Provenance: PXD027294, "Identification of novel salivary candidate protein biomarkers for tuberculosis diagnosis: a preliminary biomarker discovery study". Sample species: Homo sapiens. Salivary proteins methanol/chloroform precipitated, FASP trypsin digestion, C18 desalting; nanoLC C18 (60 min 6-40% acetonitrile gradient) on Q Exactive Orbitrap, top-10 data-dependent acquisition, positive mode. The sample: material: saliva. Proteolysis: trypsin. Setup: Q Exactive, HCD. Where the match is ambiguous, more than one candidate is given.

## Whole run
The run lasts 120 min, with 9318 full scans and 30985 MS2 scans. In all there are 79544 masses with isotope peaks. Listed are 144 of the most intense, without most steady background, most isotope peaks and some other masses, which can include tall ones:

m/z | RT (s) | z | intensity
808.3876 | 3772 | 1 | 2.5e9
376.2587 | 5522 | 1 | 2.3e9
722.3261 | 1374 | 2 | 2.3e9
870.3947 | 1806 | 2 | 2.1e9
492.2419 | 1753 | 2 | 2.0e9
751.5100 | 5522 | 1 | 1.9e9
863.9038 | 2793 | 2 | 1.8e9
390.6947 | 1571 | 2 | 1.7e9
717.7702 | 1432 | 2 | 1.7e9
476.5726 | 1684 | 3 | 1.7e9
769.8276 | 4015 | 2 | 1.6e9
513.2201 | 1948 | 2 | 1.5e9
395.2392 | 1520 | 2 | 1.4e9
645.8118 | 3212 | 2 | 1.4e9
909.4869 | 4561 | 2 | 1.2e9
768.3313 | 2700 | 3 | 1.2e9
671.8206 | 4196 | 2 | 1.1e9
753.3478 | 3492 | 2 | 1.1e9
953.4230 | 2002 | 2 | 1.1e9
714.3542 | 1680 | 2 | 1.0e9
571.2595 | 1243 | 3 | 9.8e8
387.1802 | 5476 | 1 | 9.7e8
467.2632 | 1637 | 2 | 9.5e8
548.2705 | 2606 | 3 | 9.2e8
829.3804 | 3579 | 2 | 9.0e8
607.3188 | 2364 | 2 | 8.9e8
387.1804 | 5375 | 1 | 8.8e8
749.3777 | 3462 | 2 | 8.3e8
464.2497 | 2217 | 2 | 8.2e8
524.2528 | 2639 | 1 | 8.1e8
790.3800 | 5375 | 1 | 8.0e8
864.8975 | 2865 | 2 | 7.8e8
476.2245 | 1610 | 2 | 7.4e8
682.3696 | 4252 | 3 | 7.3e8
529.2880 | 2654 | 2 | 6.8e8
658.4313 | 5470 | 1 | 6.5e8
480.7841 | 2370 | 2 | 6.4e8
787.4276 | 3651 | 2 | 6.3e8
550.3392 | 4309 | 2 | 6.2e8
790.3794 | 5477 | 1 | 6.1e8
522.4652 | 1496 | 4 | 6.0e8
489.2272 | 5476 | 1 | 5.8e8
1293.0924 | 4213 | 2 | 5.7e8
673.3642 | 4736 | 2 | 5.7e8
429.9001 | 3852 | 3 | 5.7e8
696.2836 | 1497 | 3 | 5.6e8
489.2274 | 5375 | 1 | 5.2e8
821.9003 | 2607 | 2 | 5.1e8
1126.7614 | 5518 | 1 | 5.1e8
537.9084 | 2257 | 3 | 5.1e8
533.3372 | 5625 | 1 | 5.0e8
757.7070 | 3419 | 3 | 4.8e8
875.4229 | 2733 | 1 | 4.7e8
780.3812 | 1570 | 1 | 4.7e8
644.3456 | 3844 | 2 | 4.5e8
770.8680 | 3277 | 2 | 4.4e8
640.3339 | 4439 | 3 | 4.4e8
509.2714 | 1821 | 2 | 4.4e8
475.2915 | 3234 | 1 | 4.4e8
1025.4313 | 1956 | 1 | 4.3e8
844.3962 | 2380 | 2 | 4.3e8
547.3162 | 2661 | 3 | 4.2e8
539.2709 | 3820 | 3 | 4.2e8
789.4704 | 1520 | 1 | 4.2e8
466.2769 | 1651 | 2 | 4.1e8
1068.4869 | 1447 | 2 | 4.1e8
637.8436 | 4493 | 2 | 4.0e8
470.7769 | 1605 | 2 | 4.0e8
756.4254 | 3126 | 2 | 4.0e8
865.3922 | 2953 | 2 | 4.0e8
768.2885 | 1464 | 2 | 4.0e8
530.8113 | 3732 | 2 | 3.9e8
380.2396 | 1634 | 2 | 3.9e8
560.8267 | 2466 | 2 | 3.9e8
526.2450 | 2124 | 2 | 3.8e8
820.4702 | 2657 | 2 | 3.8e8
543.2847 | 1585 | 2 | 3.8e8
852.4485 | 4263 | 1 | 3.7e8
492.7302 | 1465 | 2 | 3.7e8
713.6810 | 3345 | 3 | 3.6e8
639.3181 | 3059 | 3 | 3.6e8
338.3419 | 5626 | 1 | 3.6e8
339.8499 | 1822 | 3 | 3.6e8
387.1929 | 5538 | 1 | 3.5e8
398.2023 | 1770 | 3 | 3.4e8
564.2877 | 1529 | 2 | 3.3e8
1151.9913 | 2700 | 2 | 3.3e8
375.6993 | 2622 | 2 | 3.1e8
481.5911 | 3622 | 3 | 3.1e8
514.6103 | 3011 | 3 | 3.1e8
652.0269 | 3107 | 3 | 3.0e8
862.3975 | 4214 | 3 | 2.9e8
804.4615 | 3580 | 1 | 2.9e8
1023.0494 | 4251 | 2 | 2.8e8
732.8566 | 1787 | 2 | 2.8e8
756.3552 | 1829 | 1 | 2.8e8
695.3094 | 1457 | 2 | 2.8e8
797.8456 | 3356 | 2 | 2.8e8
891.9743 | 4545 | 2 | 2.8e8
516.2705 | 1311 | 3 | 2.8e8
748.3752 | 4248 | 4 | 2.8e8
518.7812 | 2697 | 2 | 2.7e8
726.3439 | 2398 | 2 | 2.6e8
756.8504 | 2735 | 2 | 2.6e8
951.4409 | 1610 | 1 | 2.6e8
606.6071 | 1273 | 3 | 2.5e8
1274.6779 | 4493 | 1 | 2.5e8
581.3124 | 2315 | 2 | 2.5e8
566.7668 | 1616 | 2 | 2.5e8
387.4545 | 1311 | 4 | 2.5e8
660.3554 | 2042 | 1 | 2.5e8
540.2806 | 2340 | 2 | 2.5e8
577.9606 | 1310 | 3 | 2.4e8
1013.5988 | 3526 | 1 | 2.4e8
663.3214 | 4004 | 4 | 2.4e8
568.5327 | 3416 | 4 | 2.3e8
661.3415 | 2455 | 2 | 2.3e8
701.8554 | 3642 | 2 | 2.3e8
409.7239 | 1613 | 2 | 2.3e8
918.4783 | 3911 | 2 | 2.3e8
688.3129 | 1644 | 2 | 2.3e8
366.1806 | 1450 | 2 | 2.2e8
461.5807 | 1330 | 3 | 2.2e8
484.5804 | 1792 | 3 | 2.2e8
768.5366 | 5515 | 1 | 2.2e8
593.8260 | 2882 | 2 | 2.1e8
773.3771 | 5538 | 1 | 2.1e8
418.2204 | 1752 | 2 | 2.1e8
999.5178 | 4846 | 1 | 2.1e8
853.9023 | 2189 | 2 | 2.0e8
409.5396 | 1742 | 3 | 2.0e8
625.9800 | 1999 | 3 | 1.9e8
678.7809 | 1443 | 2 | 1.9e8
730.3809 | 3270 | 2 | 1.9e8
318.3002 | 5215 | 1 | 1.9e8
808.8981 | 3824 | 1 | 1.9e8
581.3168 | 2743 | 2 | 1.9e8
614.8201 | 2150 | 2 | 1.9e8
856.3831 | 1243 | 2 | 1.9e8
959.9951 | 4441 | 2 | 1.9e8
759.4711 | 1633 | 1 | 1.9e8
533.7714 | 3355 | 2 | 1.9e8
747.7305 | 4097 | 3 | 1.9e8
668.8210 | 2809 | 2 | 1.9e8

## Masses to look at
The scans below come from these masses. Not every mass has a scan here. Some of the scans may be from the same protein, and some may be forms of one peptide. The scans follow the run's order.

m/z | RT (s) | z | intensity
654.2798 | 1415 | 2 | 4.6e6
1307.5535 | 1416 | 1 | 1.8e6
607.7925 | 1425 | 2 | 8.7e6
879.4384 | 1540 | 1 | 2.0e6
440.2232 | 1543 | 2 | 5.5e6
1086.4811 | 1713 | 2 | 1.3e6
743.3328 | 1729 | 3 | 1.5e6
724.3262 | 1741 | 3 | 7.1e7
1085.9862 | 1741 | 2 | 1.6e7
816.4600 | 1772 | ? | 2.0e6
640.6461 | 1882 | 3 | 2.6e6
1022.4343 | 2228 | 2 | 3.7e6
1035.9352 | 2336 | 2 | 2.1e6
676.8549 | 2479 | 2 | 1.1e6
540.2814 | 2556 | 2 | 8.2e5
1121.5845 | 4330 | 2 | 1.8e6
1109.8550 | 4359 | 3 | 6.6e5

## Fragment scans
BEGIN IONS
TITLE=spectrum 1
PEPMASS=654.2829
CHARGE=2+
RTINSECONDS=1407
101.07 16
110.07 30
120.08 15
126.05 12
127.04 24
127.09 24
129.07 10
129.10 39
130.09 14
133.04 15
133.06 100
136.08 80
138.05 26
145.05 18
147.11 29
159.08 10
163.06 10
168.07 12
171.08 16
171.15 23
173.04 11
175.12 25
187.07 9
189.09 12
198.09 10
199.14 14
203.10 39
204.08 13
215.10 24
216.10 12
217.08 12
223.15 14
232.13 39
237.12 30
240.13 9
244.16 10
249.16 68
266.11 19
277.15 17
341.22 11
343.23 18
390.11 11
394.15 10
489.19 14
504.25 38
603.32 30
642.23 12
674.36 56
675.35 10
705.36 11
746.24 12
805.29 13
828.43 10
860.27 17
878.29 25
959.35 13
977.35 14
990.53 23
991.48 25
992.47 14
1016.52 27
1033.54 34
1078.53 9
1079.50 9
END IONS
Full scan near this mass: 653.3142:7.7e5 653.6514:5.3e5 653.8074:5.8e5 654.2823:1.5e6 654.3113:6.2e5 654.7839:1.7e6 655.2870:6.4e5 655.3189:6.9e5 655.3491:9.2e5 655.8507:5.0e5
Likeliest peptide: QSSGENC(cam)DVVVN [very high]
Source protein: Polymeric immunoglobulin receptor (PIGR, P01833)
Ion assignments:
101.07: a1
133.06: y1
198.09: b2-H2O
215.10: y2-NH3
216.10: b2
232.13: y2
390.11: int(NC(cam)D)
489.19: b5
746.24: b7-NH3
860.27: b8-H2O
878.29: b8
959.35: b9-H2O
977.35: b9

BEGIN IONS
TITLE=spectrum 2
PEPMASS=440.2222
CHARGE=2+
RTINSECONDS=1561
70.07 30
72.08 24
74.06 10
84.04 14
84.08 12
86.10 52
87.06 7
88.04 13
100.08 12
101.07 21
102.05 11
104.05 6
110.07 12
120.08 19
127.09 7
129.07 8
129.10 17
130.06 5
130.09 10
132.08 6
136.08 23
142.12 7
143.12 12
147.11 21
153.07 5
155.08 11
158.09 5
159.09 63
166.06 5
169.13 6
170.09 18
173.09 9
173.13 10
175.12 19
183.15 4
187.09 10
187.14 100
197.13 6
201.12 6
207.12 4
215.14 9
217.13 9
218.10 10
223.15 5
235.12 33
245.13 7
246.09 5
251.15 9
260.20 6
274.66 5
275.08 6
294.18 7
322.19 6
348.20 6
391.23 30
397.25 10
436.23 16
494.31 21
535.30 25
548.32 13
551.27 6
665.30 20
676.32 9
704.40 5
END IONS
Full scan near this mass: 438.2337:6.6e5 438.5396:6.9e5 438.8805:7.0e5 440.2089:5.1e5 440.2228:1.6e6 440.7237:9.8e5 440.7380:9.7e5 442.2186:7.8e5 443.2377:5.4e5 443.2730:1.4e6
Likeliest peptide: TINC(cam)PFK [high]
Source protein: Polymeric immunoglobulin receptor (PIGR, P01833)
Ion assignments:
70.07: immonium P
74.06: a1
84.08: immonium K-NH3
86.10: immonium L/I
87.06: immonium N
120.08: immonium F
129.10: y1-H2O
130.09: y1-NH3
147.11: y1
187.14: a2
197.13: b2-H2O
215.14: b2
294.18: y2
391.23: y3
551.27: y4
665.30: y5

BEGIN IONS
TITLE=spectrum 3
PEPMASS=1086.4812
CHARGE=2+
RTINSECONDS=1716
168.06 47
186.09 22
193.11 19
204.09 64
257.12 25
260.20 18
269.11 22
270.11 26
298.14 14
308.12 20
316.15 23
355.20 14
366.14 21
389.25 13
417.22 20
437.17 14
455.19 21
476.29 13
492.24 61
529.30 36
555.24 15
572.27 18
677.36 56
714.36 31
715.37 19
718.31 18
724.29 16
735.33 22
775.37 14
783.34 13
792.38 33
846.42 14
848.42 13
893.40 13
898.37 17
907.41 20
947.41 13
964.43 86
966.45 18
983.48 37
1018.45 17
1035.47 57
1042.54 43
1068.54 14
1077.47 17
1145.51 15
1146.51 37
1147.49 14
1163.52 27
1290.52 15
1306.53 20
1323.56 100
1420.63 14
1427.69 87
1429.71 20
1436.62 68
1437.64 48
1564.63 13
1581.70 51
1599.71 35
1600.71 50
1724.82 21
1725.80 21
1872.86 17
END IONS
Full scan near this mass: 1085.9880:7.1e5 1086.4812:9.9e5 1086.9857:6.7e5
Likeliest peptide: LSDAGQYLC(cam)QAGDDSNSNKK with an M+1 precursor [moderate]
Source protein: Polymeric immunoglobulin receptor (PIGR, P01833), if the peptide is right
Ion assignments:
186.09: int(GQ)
257.12: int(AGQ)
298.14: b3-H2O
316.15: b3
389.25: y3
476.29: y4
555.24: b6-NH3
572.27: b6
677.36: y6
718.31: b7-NH3
735.33: b7
775.37: y7-NH3
792.38: y7
848.42: b8
907.41: y8
947.41: y9-NH3
964.43: y9
1018.45: y10-NH3
1035.47: y10
1077.47: precursor-NH3++
1145.51: y11-H2O
1146.51: y11-NH3
1163.52: y11
1306.53: y12-NH3
1323.56: y12
1436.62: y13
1564.63: b15-NH3
1581.70: y14-H2O
1599.71: y14
1600.71: y14 isotope

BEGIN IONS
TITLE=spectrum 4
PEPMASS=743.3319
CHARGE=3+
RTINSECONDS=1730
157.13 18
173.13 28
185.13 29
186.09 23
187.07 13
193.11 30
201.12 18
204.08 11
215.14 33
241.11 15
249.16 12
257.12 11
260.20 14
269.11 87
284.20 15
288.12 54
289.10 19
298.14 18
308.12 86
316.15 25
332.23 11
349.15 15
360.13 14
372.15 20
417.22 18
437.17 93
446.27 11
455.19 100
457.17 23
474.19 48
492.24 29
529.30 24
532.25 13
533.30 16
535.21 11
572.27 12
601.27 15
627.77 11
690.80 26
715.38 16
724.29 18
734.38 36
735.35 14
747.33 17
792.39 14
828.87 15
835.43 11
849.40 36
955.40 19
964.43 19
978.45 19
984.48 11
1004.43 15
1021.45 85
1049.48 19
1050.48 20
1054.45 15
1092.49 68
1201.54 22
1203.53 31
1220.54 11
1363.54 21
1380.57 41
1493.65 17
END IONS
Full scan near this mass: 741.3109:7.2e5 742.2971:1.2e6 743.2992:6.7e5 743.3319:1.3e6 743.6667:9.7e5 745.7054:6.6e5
Likeliest peptide: LSDAGQYLC(cam)QAGDDSNSNK(cam)K [moderate] / LSDAGQYLC(cam)QAGDDSNSNKK(cam) [very low]
Source protein: Polymeric immunoglobulin receptor (PIGR, P01833), if the peptide is right
Ion assignments (top candidate):
173.13: a2
201.12: b2
257.12: int(AGQ)
298.14: b3-H2O
316.15: b3
332.23: y2
349.15: int(GQY)
360.13: int(C(cam)QA)
372.15: int(DAGQ)
446.27: y3
533.30: y4
572.27: b6
690.80: y12++
734.38: y6
747.33: y13++
828.87: y14++
849.40: y7
964.43: y8
1004.43: y9-NH3
1021.45: y9
1092.49: y10
1203.53: y11-NH3
1220.54: y11
1363.54: y12-NH3
1380.57: y12
1493.65: y13

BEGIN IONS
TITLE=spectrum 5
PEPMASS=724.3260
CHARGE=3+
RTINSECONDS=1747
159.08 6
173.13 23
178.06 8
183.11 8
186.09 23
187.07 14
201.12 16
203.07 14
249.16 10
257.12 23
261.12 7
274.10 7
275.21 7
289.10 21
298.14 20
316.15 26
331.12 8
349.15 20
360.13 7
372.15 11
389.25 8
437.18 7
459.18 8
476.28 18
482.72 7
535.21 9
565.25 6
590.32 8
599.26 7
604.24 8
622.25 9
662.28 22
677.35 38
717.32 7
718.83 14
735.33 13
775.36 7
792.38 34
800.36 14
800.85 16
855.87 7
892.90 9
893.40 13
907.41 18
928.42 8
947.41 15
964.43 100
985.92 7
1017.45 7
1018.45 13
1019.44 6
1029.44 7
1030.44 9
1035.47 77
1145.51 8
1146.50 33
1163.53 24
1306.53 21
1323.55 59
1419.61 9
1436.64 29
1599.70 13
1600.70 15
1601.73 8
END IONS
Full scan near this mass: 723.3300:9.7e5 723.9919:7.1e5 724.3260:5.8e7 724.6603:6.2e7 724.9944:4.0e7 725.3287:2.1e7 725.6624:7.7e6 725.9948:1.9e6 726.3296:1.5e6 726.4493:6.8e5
Likeliest peptide: LSDAGQYLC(cam)QAGDDSNSNKK [very high]
Source protein: Polymeric immunoglobulin receptor (PIGR, P01833)
Ion assignments:
159.08: int(DA-CO)
173.13: a2
183.11: b2-H2O
186.09: int(GQ)
187.07: int(DA)
201.12: b2
203.07: int(SD)
257.12: int(AGQ)
274.10: int(SDA)
275.21: y2
289.10: int(C(cam)Q)
298.14: b3-H2O
316.15: b3
331.12: int(SDAG)
349.15: int(GQY)
360.13: int(C(cam)QA)
372.15: int(DAGQ)
389.25: y3
437.18: int(YLC(cam))
476.28: y4
482.72: y9++
565.25: int(QYLC(cam))
590.32: y5
662.28: y12++
677.35: y6
717.32: b7-H2O
718.83: y13++
735.33: b7
775.36: y7-NH3
792.38: y7
800.36: y14++
800.85: y14++ isotope
855.87: y15-NH3++
892.90: y16++
893.40: y16++ isotope
907.41: y8
928.42: y17++
964.43: y9
985.92: y18++
1017.45: y10-H2O
1029.44: y19++
1035.47: y10
1145.51: y11-H2O
1146.50: y11-NH3
1163.53: y11
1306.53: y12-NH3
1323.55: y12
1419.61: y13-NH3
1436.64: y13
1599.70: y14
1600.70: y14 isotope

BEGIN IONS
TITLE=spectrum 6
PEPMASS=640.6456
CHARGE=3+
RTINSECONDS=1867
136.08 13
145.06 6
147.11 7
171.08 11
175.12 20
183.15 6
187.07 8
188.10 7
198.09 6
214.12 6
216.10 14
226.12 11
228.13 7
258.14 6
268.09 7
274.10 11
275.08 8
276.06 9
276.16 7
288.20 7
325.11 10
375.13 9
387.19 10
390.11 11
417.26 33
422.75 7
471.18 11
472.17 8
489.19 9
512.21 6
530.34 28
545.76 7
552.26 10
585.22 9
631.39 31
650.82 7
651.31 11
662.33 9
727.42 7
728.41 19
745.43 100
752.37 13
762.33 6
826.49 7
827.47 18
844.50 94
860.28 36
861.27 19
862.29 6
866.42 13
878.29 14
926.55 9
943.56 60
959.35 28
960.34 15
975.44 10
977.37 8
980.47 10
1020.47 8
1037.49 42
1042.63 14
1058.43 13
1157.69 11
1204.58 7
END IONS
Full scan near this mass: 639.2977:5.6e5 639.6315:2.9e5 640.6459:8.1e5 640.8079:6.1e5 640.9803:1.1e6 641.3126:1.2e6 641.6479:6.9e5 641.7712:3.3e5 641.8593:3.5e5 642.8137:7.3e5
Against scan 1, this peptide measures about 612.36 Da heavier. Recurring here: scan 1's b2, b5, b8 and b9. Moved by the same mass: scan 1's y1 to 745.43 (y6 here), y2 to 844.50 (y7 here).
Likeliest peptide: QSSGENC(cam)DVVVNTLGK(cam)R [moderate]
Source protein: Polymeric immunoglobulin receptor (PIGR, P01833), if the peptide is right
Ion assignments:
145.06: int(SG)
175.12: y1
187.07: int(GE)
188.10: a2
198.09: b2-H2O
214.12: int(VN)
216.10: b2
274.10: int(SGE)
275.08: int(NC(cam))
276.06: int(C(cam)D)
375.13: int(C(cam)DV)
390.11: int(NC(cam)D)
417.26: y3
422.75: y7++
471.18: b5-H2O
472.17: b5-NH3
489.19: b5
530.34: y4
585.22: b6-H2O
631.39: y5
727.42: y6-H2O
745.43: y6
826.49: y7-H2O
827.47: y7-NH3
844.50: y7
860.28: b8-H2O
861.27: b8-NH3
878.29: b8
926.55: y8-NH3
943.56: y8
959.35: b9-H2O
960.34: b9-NH3
977.37: b9
1042.63: y9
1058.43: b10-H2O

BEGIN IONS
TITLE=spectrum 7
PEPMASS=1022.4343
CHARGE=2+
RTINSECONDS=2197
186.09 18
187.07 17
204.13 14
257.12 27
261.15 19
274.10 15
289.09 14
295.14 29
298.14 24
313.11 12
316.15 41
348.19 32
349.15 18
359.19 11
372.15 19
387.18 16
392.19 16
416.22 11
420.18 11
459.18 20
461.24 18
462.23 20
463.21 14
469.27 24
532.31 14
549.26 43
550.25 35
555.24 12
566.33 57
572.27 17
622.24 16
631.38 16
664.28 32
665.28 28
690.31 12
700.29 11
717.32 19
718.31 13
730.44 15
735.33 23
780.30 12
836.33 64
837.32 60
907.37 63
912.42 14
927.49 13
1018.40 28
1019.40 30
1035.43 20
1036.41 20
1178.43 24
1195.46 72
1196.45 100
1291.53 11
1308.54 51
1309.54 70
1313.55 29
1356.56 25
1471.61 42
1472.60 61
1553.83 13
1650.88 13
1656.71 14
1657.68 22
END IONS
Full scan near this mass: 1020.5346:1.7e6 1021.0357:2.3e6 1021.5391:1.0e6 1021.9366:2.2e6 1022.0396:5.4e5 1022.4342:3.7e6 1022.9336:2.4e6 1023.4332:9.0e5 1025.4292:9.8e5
Likeliest peptide: LSDAGQYLC(cam)QAGDDSNSNK with an M+1 precursor [moderate] / LSDAGQYLC(cam)Q(deam)AGDDSNSNK [very low]
Source protein: Polymeric immunoglobulin receptor (PIGR, P01833)
Ion assignments (top candidate):
186.09: int(GQ)
187.07: int(DA)
257.12: int(AGQ)
261.15: y2
289.09: int(C(cam)Q)
298.14: b3-H2O
316.15: b3
348.19: y3
349.15: int(GQY)
359.19: a4
372.15: int(DAGQ)
387.18: b4
420.18: int(AGQY)
462.23: y4
549.26: y5
555.24: b6-NH3
572.27: b6
664.28: y6
717.32: b7-H2O
718.31: b7-NH3
735.33: b7
836.33: y8
907.37: y9
1018.40: y10-NH3
1019.40: y10-NH3 isotope
1035.43: y10
1178.43: y11-NH3
1195.46: y11
1291.53: y12-NH3
1308.54: y12
1309.54: y12 isotope
1471.61: y13
1656.71: y15

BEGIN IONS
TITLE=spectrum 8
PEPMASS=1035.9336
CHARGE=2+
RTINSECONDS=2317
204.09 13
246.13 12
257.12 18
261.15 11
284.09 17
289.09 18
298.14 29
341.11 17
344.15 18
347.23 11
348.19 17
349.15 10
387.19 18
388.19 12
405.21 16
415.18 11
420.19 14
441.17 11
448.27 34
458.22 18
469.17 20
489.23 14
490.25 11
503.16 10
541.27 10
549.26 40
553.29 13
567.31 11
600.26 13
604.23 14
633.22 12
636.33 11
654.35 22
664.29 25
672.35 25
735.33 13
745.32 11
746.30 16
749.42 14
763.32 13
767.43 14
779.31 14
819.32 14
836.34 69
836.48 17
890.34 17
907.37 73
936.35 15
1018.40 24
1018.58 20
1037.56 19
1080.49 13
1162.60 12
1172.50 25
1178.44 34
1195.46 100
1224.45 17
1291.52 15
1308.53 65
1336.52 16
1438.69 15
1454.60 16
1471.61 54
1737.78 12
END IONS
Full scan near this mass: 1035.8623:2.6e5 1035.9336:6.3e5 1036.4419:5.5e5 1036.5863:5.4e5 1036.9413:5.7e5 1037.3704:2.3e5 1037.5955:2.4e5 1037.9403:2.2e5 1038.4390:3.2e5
Likeliest peptide: LS(fo)DAGQYLC(cam)QAGDDSNSNK [moderate] / (fo)-LSDAGQYLC(cam)QAGDDSNSNK [very low]
Source protein: Polymeric immunoglobulin receptor (PIGR, P01833)
Ion assignments (top candidate):
257.12: int(AGQ)
261.15: y2
289.09: int(C(cam)Q)
344.15: b3
348.19: y3
349.15: int(GQY)
405.21: int(QYL)
415.18: b4
420.19: int(AGQY)
549.26: y5
600.26: b6
664.29: y6
745.32: b7-H2O
746.30: b7-NH3
763.32: b7
779.31: y7
819.32: y8-NH3
836.34: y8
890.34: y9-NH3
907.37: y9
1018.40: y10-NH3
1178.44: y11-NH3
1195.46: y11
1291.52: y12-NH3
1308.53: y12
1454.60: y13-NH3
1471.61: y13

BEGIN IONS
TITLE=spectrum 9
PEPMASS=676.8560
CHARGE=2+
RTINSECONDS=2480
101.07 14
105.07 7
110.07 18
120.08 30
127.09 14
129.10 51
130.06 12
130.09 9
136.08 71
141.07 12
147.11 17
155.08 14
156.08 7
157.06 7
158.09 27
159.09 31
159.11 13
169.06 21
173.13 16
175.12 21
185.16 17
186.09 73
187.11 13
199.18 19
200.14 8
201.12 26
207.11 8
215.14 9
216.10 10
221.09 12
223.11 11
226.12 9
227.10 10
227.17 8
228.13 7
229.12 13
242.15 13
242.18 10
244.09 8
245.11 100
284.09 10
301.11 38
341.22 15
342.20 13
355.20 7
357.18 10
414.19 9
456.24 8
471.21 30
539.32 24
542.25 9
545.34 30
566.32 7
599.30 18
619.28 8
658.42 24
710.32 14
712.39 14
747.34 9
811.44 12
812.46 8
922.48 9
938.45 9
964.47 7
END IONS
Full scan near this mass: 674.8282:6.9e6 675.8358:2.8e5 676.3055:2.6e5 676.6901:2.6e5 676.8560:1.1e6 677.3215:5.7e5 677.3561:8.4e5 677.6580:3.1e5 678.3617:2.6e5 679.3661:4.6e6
Likeliest peptide: NADLQVLKPEPE [very high]
Source protein: Polymeric immunoglobulin receptor (PIGR, P01833)
Ion assignments:
101.07: immonium Q
158.09: a2
169.06: b2-NH3
186.09: b2
227.10: y2-H2O
245.11: y2
284.09: b3-NH3
301.11: b3
341.22: int(LQV)
355.20: int(KPE)
357.18: int(DLQ)
414.19: b4
456.24: int(DLQV)
471.21: y4
542.25: b5
599.30: y5
712.39: y6
811.44: y7
922.48: y8-NH3

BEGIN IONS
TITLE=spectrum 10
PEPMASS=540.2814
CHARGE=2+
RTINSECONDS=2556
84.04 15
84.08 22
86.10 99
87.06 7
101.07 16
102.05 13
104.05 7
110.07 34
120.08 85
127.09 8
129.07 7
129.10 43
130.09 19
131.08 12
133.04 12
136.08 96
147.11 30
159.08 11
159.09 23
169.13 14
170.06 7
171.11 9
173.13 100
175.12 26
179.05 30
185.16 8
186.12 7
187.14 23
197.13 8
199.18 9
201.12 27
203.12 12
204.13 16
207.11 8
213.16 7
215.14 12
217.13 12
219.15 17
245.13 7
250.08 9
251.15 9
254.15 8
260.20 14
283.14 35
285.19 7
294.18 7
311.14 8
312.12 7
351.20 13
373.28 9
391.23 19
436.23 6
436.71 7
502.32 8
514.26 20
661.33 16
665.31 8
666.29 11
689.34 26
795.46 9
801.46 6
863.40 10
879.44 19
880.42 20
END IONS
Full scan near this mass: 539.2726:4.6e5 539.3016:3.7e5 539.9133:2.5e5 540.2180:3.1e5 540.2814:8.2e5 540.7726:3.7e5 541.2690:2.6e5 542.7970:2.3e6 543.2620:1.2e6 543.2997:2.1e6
Against scan 2, the neutral mass is about 200.12 Da heavier. The peaks in common include that scan's y1, y2, y3 and y5.
Likeliest peptide: TVTINC(cam)PFK [very high]
Source protein: Polymeric immunoglobulin receptor (PIGR, P01833)
Ion assignments:
84.08: immonium K-NH3
86.10: immonium L/I
87.06: immonium N
120.08: immonium F
129.10: y1-H2O
130.09: y1-NH3
133.04: immonium C(cam)
147.11: y1
173.13: a2
201.12: b2
294.18: y2
391.23: y3
661.33: a6
665.31: y5
689.34: b6
879.44: y7

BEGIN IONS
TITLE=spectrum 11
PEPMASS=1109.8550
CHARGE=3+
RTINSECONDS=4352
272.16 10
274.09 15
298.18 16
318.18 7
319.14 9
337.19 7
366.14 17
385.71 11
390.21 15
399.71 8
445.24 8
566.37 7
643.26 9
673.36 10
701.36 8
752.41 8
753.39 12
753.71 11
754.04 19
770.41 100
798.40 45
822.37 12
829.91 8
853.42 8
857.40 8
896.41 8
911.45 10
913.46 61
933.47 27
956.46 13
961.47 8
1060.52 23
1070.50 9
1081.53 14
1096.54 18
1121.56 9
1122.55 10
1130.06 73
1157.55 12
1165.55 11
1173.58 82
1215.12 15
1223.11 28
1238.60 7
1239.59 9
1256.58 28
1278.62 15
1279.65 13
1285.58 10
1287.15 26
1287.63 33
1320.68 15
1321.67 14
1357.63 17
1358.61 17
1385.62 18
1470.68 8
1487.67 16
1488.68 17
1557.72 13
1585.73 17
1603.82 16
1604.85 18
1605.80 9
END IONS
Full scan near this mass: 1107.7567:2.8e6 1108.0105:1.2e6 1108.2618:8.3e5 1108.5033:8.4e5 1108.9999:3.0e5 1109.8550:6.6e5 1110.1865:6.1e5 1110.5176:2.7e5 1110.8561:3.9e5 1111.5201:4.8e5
Likeliest peptide: unassigned

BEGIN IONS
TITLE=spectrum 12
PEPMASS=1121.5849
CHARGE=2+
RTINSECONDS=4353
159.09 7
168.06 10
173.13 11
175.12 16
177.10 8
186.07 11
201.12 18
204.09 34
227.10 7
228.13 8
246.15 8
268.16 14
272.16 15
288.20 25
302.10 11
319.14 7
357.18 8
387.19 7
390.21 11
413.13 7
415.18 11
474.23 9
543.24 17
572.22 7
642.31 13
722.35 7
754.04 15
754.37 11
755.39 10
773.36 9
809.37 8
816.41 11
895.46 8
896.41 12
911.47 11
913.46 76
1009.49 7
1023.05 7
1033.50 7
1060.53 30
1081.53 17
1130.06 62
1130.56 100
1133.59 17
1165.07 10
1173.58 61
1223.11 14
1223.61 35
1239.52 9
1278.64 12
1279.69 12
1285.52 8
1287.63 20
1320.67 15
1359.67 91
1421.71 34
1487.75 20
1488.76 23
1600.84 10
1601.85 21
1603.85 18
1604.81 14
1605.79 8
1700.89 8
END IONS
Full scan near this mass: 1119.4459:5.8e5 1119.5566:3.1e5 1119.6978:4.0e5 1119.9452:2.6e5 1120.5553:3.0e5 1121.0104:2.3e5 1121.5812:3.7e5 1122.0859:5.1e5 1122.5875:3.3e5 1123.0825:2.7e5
Likeliest peptide: N(deam)ADLQVLKPEPELVYEDLR [very high]
Source protein: Polymeric immunoglobulin receptor (PIGR, P01833)
Ion assignments:
175.12: y1
288.20: y2
302.10: b3
357.18: int(DLQ)
387.19: a4
415.18: b4
543.24: b5
642.31: b6
755.39: b7
911.47: b16-H2O++
1133.59: y9
1359.67: y11
1487.75: y12
1488.76: y12 isotope
1600.84: y13

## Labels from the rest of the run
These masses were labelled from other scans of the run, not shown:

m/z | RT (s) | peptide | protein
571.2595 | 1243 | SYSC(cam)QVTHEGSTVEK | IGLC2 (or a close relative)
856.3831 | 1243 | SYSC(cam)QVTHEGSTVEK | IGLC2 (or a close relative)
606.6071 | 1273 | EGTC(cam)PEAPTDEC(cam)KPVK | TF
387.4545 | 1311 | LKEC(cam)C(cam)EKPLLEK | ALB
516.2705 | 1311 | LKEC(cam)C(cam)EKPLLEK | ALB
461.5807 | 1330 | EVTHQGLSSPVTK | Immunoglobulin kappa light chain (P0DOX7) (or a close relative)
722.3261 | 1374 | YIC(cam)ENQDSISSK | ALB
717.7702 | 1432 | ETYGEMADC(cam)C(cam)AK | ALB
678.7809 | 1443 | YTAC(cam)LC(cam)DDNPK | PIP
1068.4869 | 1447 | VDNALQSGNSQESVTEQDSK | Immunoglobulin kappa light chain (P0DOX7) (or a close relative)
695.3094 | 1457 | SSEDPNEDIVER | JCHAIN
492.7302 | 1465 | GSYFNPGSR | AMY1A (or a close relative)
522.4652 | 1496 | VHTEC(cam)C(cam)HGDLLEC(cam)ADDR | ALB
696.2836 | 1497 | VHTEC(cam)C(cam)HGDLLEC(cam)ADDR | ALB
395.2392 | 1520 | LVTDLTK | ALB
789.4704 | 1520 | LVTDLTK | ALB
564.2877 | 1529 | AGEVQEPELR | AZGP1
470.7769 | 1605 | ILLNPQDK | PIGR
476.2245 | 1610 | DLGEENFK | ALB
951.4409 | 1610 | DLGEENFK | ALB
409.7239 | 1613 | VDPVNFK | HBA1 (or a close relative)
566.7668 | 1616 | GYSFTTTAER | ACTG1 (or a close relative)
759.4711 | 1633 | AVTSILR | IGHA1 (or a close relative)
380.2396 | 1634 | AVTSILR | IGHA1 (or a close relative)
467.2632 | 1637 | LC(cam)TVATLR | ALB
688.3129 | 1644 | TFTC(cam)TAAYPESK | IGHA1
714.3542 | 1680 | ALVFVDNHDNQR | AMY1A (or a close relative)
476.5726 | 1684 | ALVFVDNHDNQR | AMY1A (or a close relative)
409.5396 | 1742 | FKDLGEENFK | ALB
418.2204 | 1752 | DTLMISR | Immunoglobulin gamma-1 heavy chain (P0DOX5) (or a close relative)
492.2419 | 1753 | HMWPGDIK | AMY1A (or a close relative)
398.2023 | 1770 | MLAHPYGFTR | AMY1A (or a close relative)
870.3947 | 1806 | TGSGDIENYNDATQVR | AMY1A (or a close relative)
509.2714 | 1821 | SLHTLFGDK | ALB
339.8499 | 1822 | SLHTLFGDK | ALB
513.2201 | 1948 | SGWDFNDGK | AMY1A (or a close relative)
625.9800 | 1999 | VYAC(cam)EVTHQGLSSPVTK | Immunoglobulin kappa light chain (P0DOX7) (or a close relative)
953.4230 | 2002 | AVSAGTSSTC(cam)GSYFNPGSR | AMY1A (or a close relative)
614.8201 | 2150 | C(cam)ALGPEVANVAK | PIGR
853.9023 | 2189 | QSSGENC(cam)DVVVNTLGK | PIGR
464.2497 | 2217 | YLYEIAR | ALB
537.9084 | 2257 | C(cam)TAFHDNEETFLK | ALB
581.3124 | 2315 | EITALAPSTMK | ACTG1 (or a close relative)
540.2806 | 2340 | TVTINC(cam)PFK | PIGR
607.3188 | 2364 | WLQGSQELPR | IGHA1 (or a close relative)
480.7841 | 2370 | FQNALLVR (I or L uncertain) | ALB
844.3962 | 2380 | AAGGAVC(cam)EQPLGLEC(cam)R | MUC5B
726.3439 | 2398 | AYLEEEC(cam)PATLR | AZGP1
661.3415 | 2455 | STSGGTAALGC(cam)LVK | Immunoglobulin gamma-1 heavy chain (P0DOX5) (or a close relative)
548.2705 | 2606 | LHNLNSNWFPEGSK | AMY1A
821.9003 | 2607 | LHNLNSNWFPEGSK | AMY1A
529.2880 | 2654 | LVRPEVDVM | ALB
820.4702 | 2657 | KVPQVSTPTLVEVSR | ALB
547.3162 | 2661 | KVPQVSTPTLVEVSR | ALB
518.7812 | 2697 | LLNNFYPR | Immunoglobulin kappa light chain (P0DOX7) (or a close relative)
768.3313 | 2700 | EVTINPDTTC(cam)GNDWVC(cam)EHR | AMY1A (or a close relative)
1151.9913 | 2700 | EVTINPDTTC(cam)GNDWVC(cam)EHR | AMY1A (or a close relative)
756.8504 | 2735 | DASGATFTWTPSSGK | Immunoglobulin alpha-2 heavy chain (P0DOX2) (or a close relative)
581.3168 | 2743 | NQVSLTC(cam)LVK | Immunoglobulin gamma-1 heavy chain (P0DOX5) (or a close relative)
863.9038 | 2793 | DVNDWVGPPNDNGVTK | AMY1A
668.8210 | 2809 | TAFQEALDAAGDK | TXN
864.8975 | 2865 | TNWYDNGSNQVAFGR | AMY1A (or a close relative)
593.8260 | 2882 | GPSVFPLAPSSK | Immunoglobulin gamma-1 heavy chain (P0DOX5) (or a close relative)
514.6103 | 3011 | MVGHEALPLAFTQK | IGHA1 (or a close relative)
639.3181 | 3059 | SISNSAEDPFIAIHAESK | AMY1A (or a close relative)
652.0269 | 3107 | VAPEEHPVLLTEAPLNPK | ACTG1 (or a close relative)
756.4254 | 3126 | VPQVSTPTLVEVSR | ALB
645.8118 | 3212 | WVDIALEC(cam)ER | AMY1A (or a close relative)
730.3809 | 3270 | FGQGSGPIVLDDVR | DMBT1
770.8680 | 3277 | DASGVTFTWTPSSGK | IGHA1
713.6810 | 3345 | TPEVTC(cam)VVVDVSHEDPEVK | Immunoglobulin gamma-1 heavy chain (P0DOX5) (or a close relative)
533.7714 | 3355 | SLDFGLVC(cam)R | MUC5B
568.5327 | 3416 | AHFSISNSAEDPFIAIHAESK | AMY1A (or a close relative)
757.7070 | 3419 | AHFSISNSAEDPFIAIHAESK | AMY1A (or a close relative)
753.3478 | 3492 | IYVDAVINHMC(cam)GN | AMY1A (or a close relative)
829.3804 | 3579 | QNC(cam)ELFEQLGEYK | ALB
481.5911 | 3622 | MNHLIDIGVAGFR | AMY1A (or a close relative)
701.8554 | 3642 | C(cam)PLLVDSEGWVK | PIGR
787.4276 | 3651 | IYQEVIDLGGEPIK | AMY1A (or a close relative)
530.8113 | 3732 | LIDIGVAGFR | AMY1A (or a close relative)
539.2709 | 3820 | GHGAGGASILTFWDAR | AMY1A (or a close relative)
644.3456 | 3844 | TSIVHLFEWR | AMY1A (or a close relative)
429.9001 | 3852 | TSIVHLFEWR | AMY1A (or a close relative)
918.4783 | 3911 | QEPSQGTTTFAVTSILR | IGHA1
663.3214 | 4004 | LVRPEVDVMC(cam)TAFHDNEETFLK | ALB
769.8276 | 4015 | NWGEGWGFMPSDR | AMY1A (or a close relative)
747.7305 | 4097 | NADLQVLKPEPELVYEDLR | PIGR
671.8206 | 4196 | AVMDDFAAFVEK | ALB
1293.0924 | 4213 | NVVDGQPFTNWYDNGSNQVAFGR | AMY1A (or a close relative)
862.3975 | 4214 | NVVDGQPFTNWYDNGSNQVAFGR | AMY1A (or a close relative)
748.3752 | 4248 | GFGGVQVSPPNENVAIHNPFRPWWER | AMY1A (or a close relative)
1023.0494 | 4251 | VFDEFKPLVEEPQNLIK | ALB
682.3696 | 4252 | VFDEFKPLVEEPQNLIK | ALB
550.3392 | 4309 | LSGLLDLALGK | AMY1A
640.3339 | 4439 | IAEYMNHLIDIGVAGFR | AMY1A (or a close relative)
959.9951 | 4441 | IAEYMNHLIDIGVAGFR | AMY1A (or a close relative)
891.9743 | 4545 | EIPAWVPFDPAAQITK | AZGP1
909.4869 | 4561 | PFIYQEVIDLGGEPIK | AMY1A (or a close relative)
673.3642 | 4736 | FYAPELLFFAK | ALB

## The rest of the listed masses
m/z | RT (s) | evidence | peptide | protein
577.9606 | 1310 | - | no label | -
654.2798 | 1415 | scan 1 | QSSGENC(cam)DVVVN | PIGR
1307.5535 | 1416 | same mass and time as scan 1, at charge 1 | QSSGENC(cam)DVVVN | PIGR
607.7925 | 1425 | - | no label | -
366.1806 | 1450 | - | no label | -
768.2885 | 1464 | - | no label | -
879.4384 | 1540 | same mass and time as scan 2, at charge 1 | TINC(cam)PFK | PIGR
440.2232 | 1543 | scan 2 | TINC(cam)PFK | PIGR
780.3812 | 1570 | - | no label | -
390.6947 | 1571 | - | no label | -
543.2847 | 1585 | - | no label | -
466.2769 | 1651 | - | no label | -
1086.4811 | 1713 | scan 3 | LSDAGQYLC(cam)QAGDDSNSNKK with an M+1 precursor (uncertain) | PIGR, if the peptide is right
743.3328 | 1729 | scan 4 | LSDAGQYLC(cam)QAGDDSNSNK(cam)K (uncertain) | PIGR, if the peptide is right
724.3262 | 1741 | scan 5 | LSDAGQYLC(cam)QAGDDSNSNKK | PIGR
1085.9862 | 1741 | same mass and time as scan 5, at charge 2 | LSDAGQYLC(cam)QAGDDSNSNKK | PIGR
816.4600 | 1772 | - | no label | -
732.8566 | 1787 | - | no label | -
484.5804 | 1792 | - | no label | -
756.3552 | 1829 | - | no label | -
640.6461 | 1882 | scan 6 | QSSGENC(cam)DVVVNTLGK(cam)R (uncertain) | PIGR, if the peptide is right
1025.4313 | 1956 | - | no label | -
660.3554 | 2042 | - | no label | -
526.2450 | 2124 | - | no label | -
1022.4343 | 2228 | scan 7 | LSDAGQYLC(cam)QAGDDSNSNK with an M+1 precursor (uncertain) | PIGR
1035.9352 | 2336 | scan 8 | LS(fo)DAGQYLC(cam)QAGDDSNSNK (site uncertain) | PIGR
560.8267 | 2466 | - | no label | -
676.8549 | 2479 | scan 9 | NADLQVLKPEPE | PIGR
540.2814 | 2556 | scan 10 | TVTINC(cam)PFK | PIGR
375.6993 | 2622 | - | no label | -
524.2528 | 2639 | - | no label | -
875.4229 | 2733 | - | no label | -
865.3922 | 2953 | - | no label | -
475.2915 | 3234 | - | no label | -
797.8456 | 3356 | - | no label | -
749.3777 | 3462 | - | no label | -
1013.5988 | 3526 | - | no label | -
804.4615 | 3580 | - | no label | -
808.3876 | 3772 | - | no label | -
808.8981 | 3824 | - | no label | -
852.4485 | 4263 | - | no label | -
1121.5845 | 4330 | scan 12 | N(deam)ADLQVLKPEPELVYEDLR | PIGR
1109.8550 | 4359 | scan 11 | no label | -
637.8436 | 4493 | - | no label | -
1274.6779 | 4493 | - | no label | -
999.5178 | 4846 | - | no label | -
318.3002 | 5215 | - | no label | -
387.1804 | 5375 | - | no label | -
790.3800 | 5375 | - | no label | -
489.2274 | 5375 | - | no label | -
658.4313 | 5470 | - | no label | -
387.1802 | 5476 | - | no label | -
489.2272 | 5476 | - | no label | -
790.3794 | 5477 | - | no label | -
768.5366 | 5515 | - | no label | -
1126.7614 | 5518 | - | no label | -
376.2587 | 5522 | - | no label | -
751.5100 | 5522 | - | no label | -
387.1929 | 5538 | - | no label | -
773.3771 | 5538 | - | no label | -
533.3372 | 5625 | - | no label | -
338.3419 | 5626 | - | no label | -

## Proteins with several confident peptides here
- Scans 1, 2, 5, 7, 8, 9, 10 and 12: 7 peptides of Polymeric immunoglobulin receptor (PIGR, P01833). These scans cover residues 147-155, 212-250 and 273-284 of its 764 residues. Scans 3, 4 and 6 may belong here too.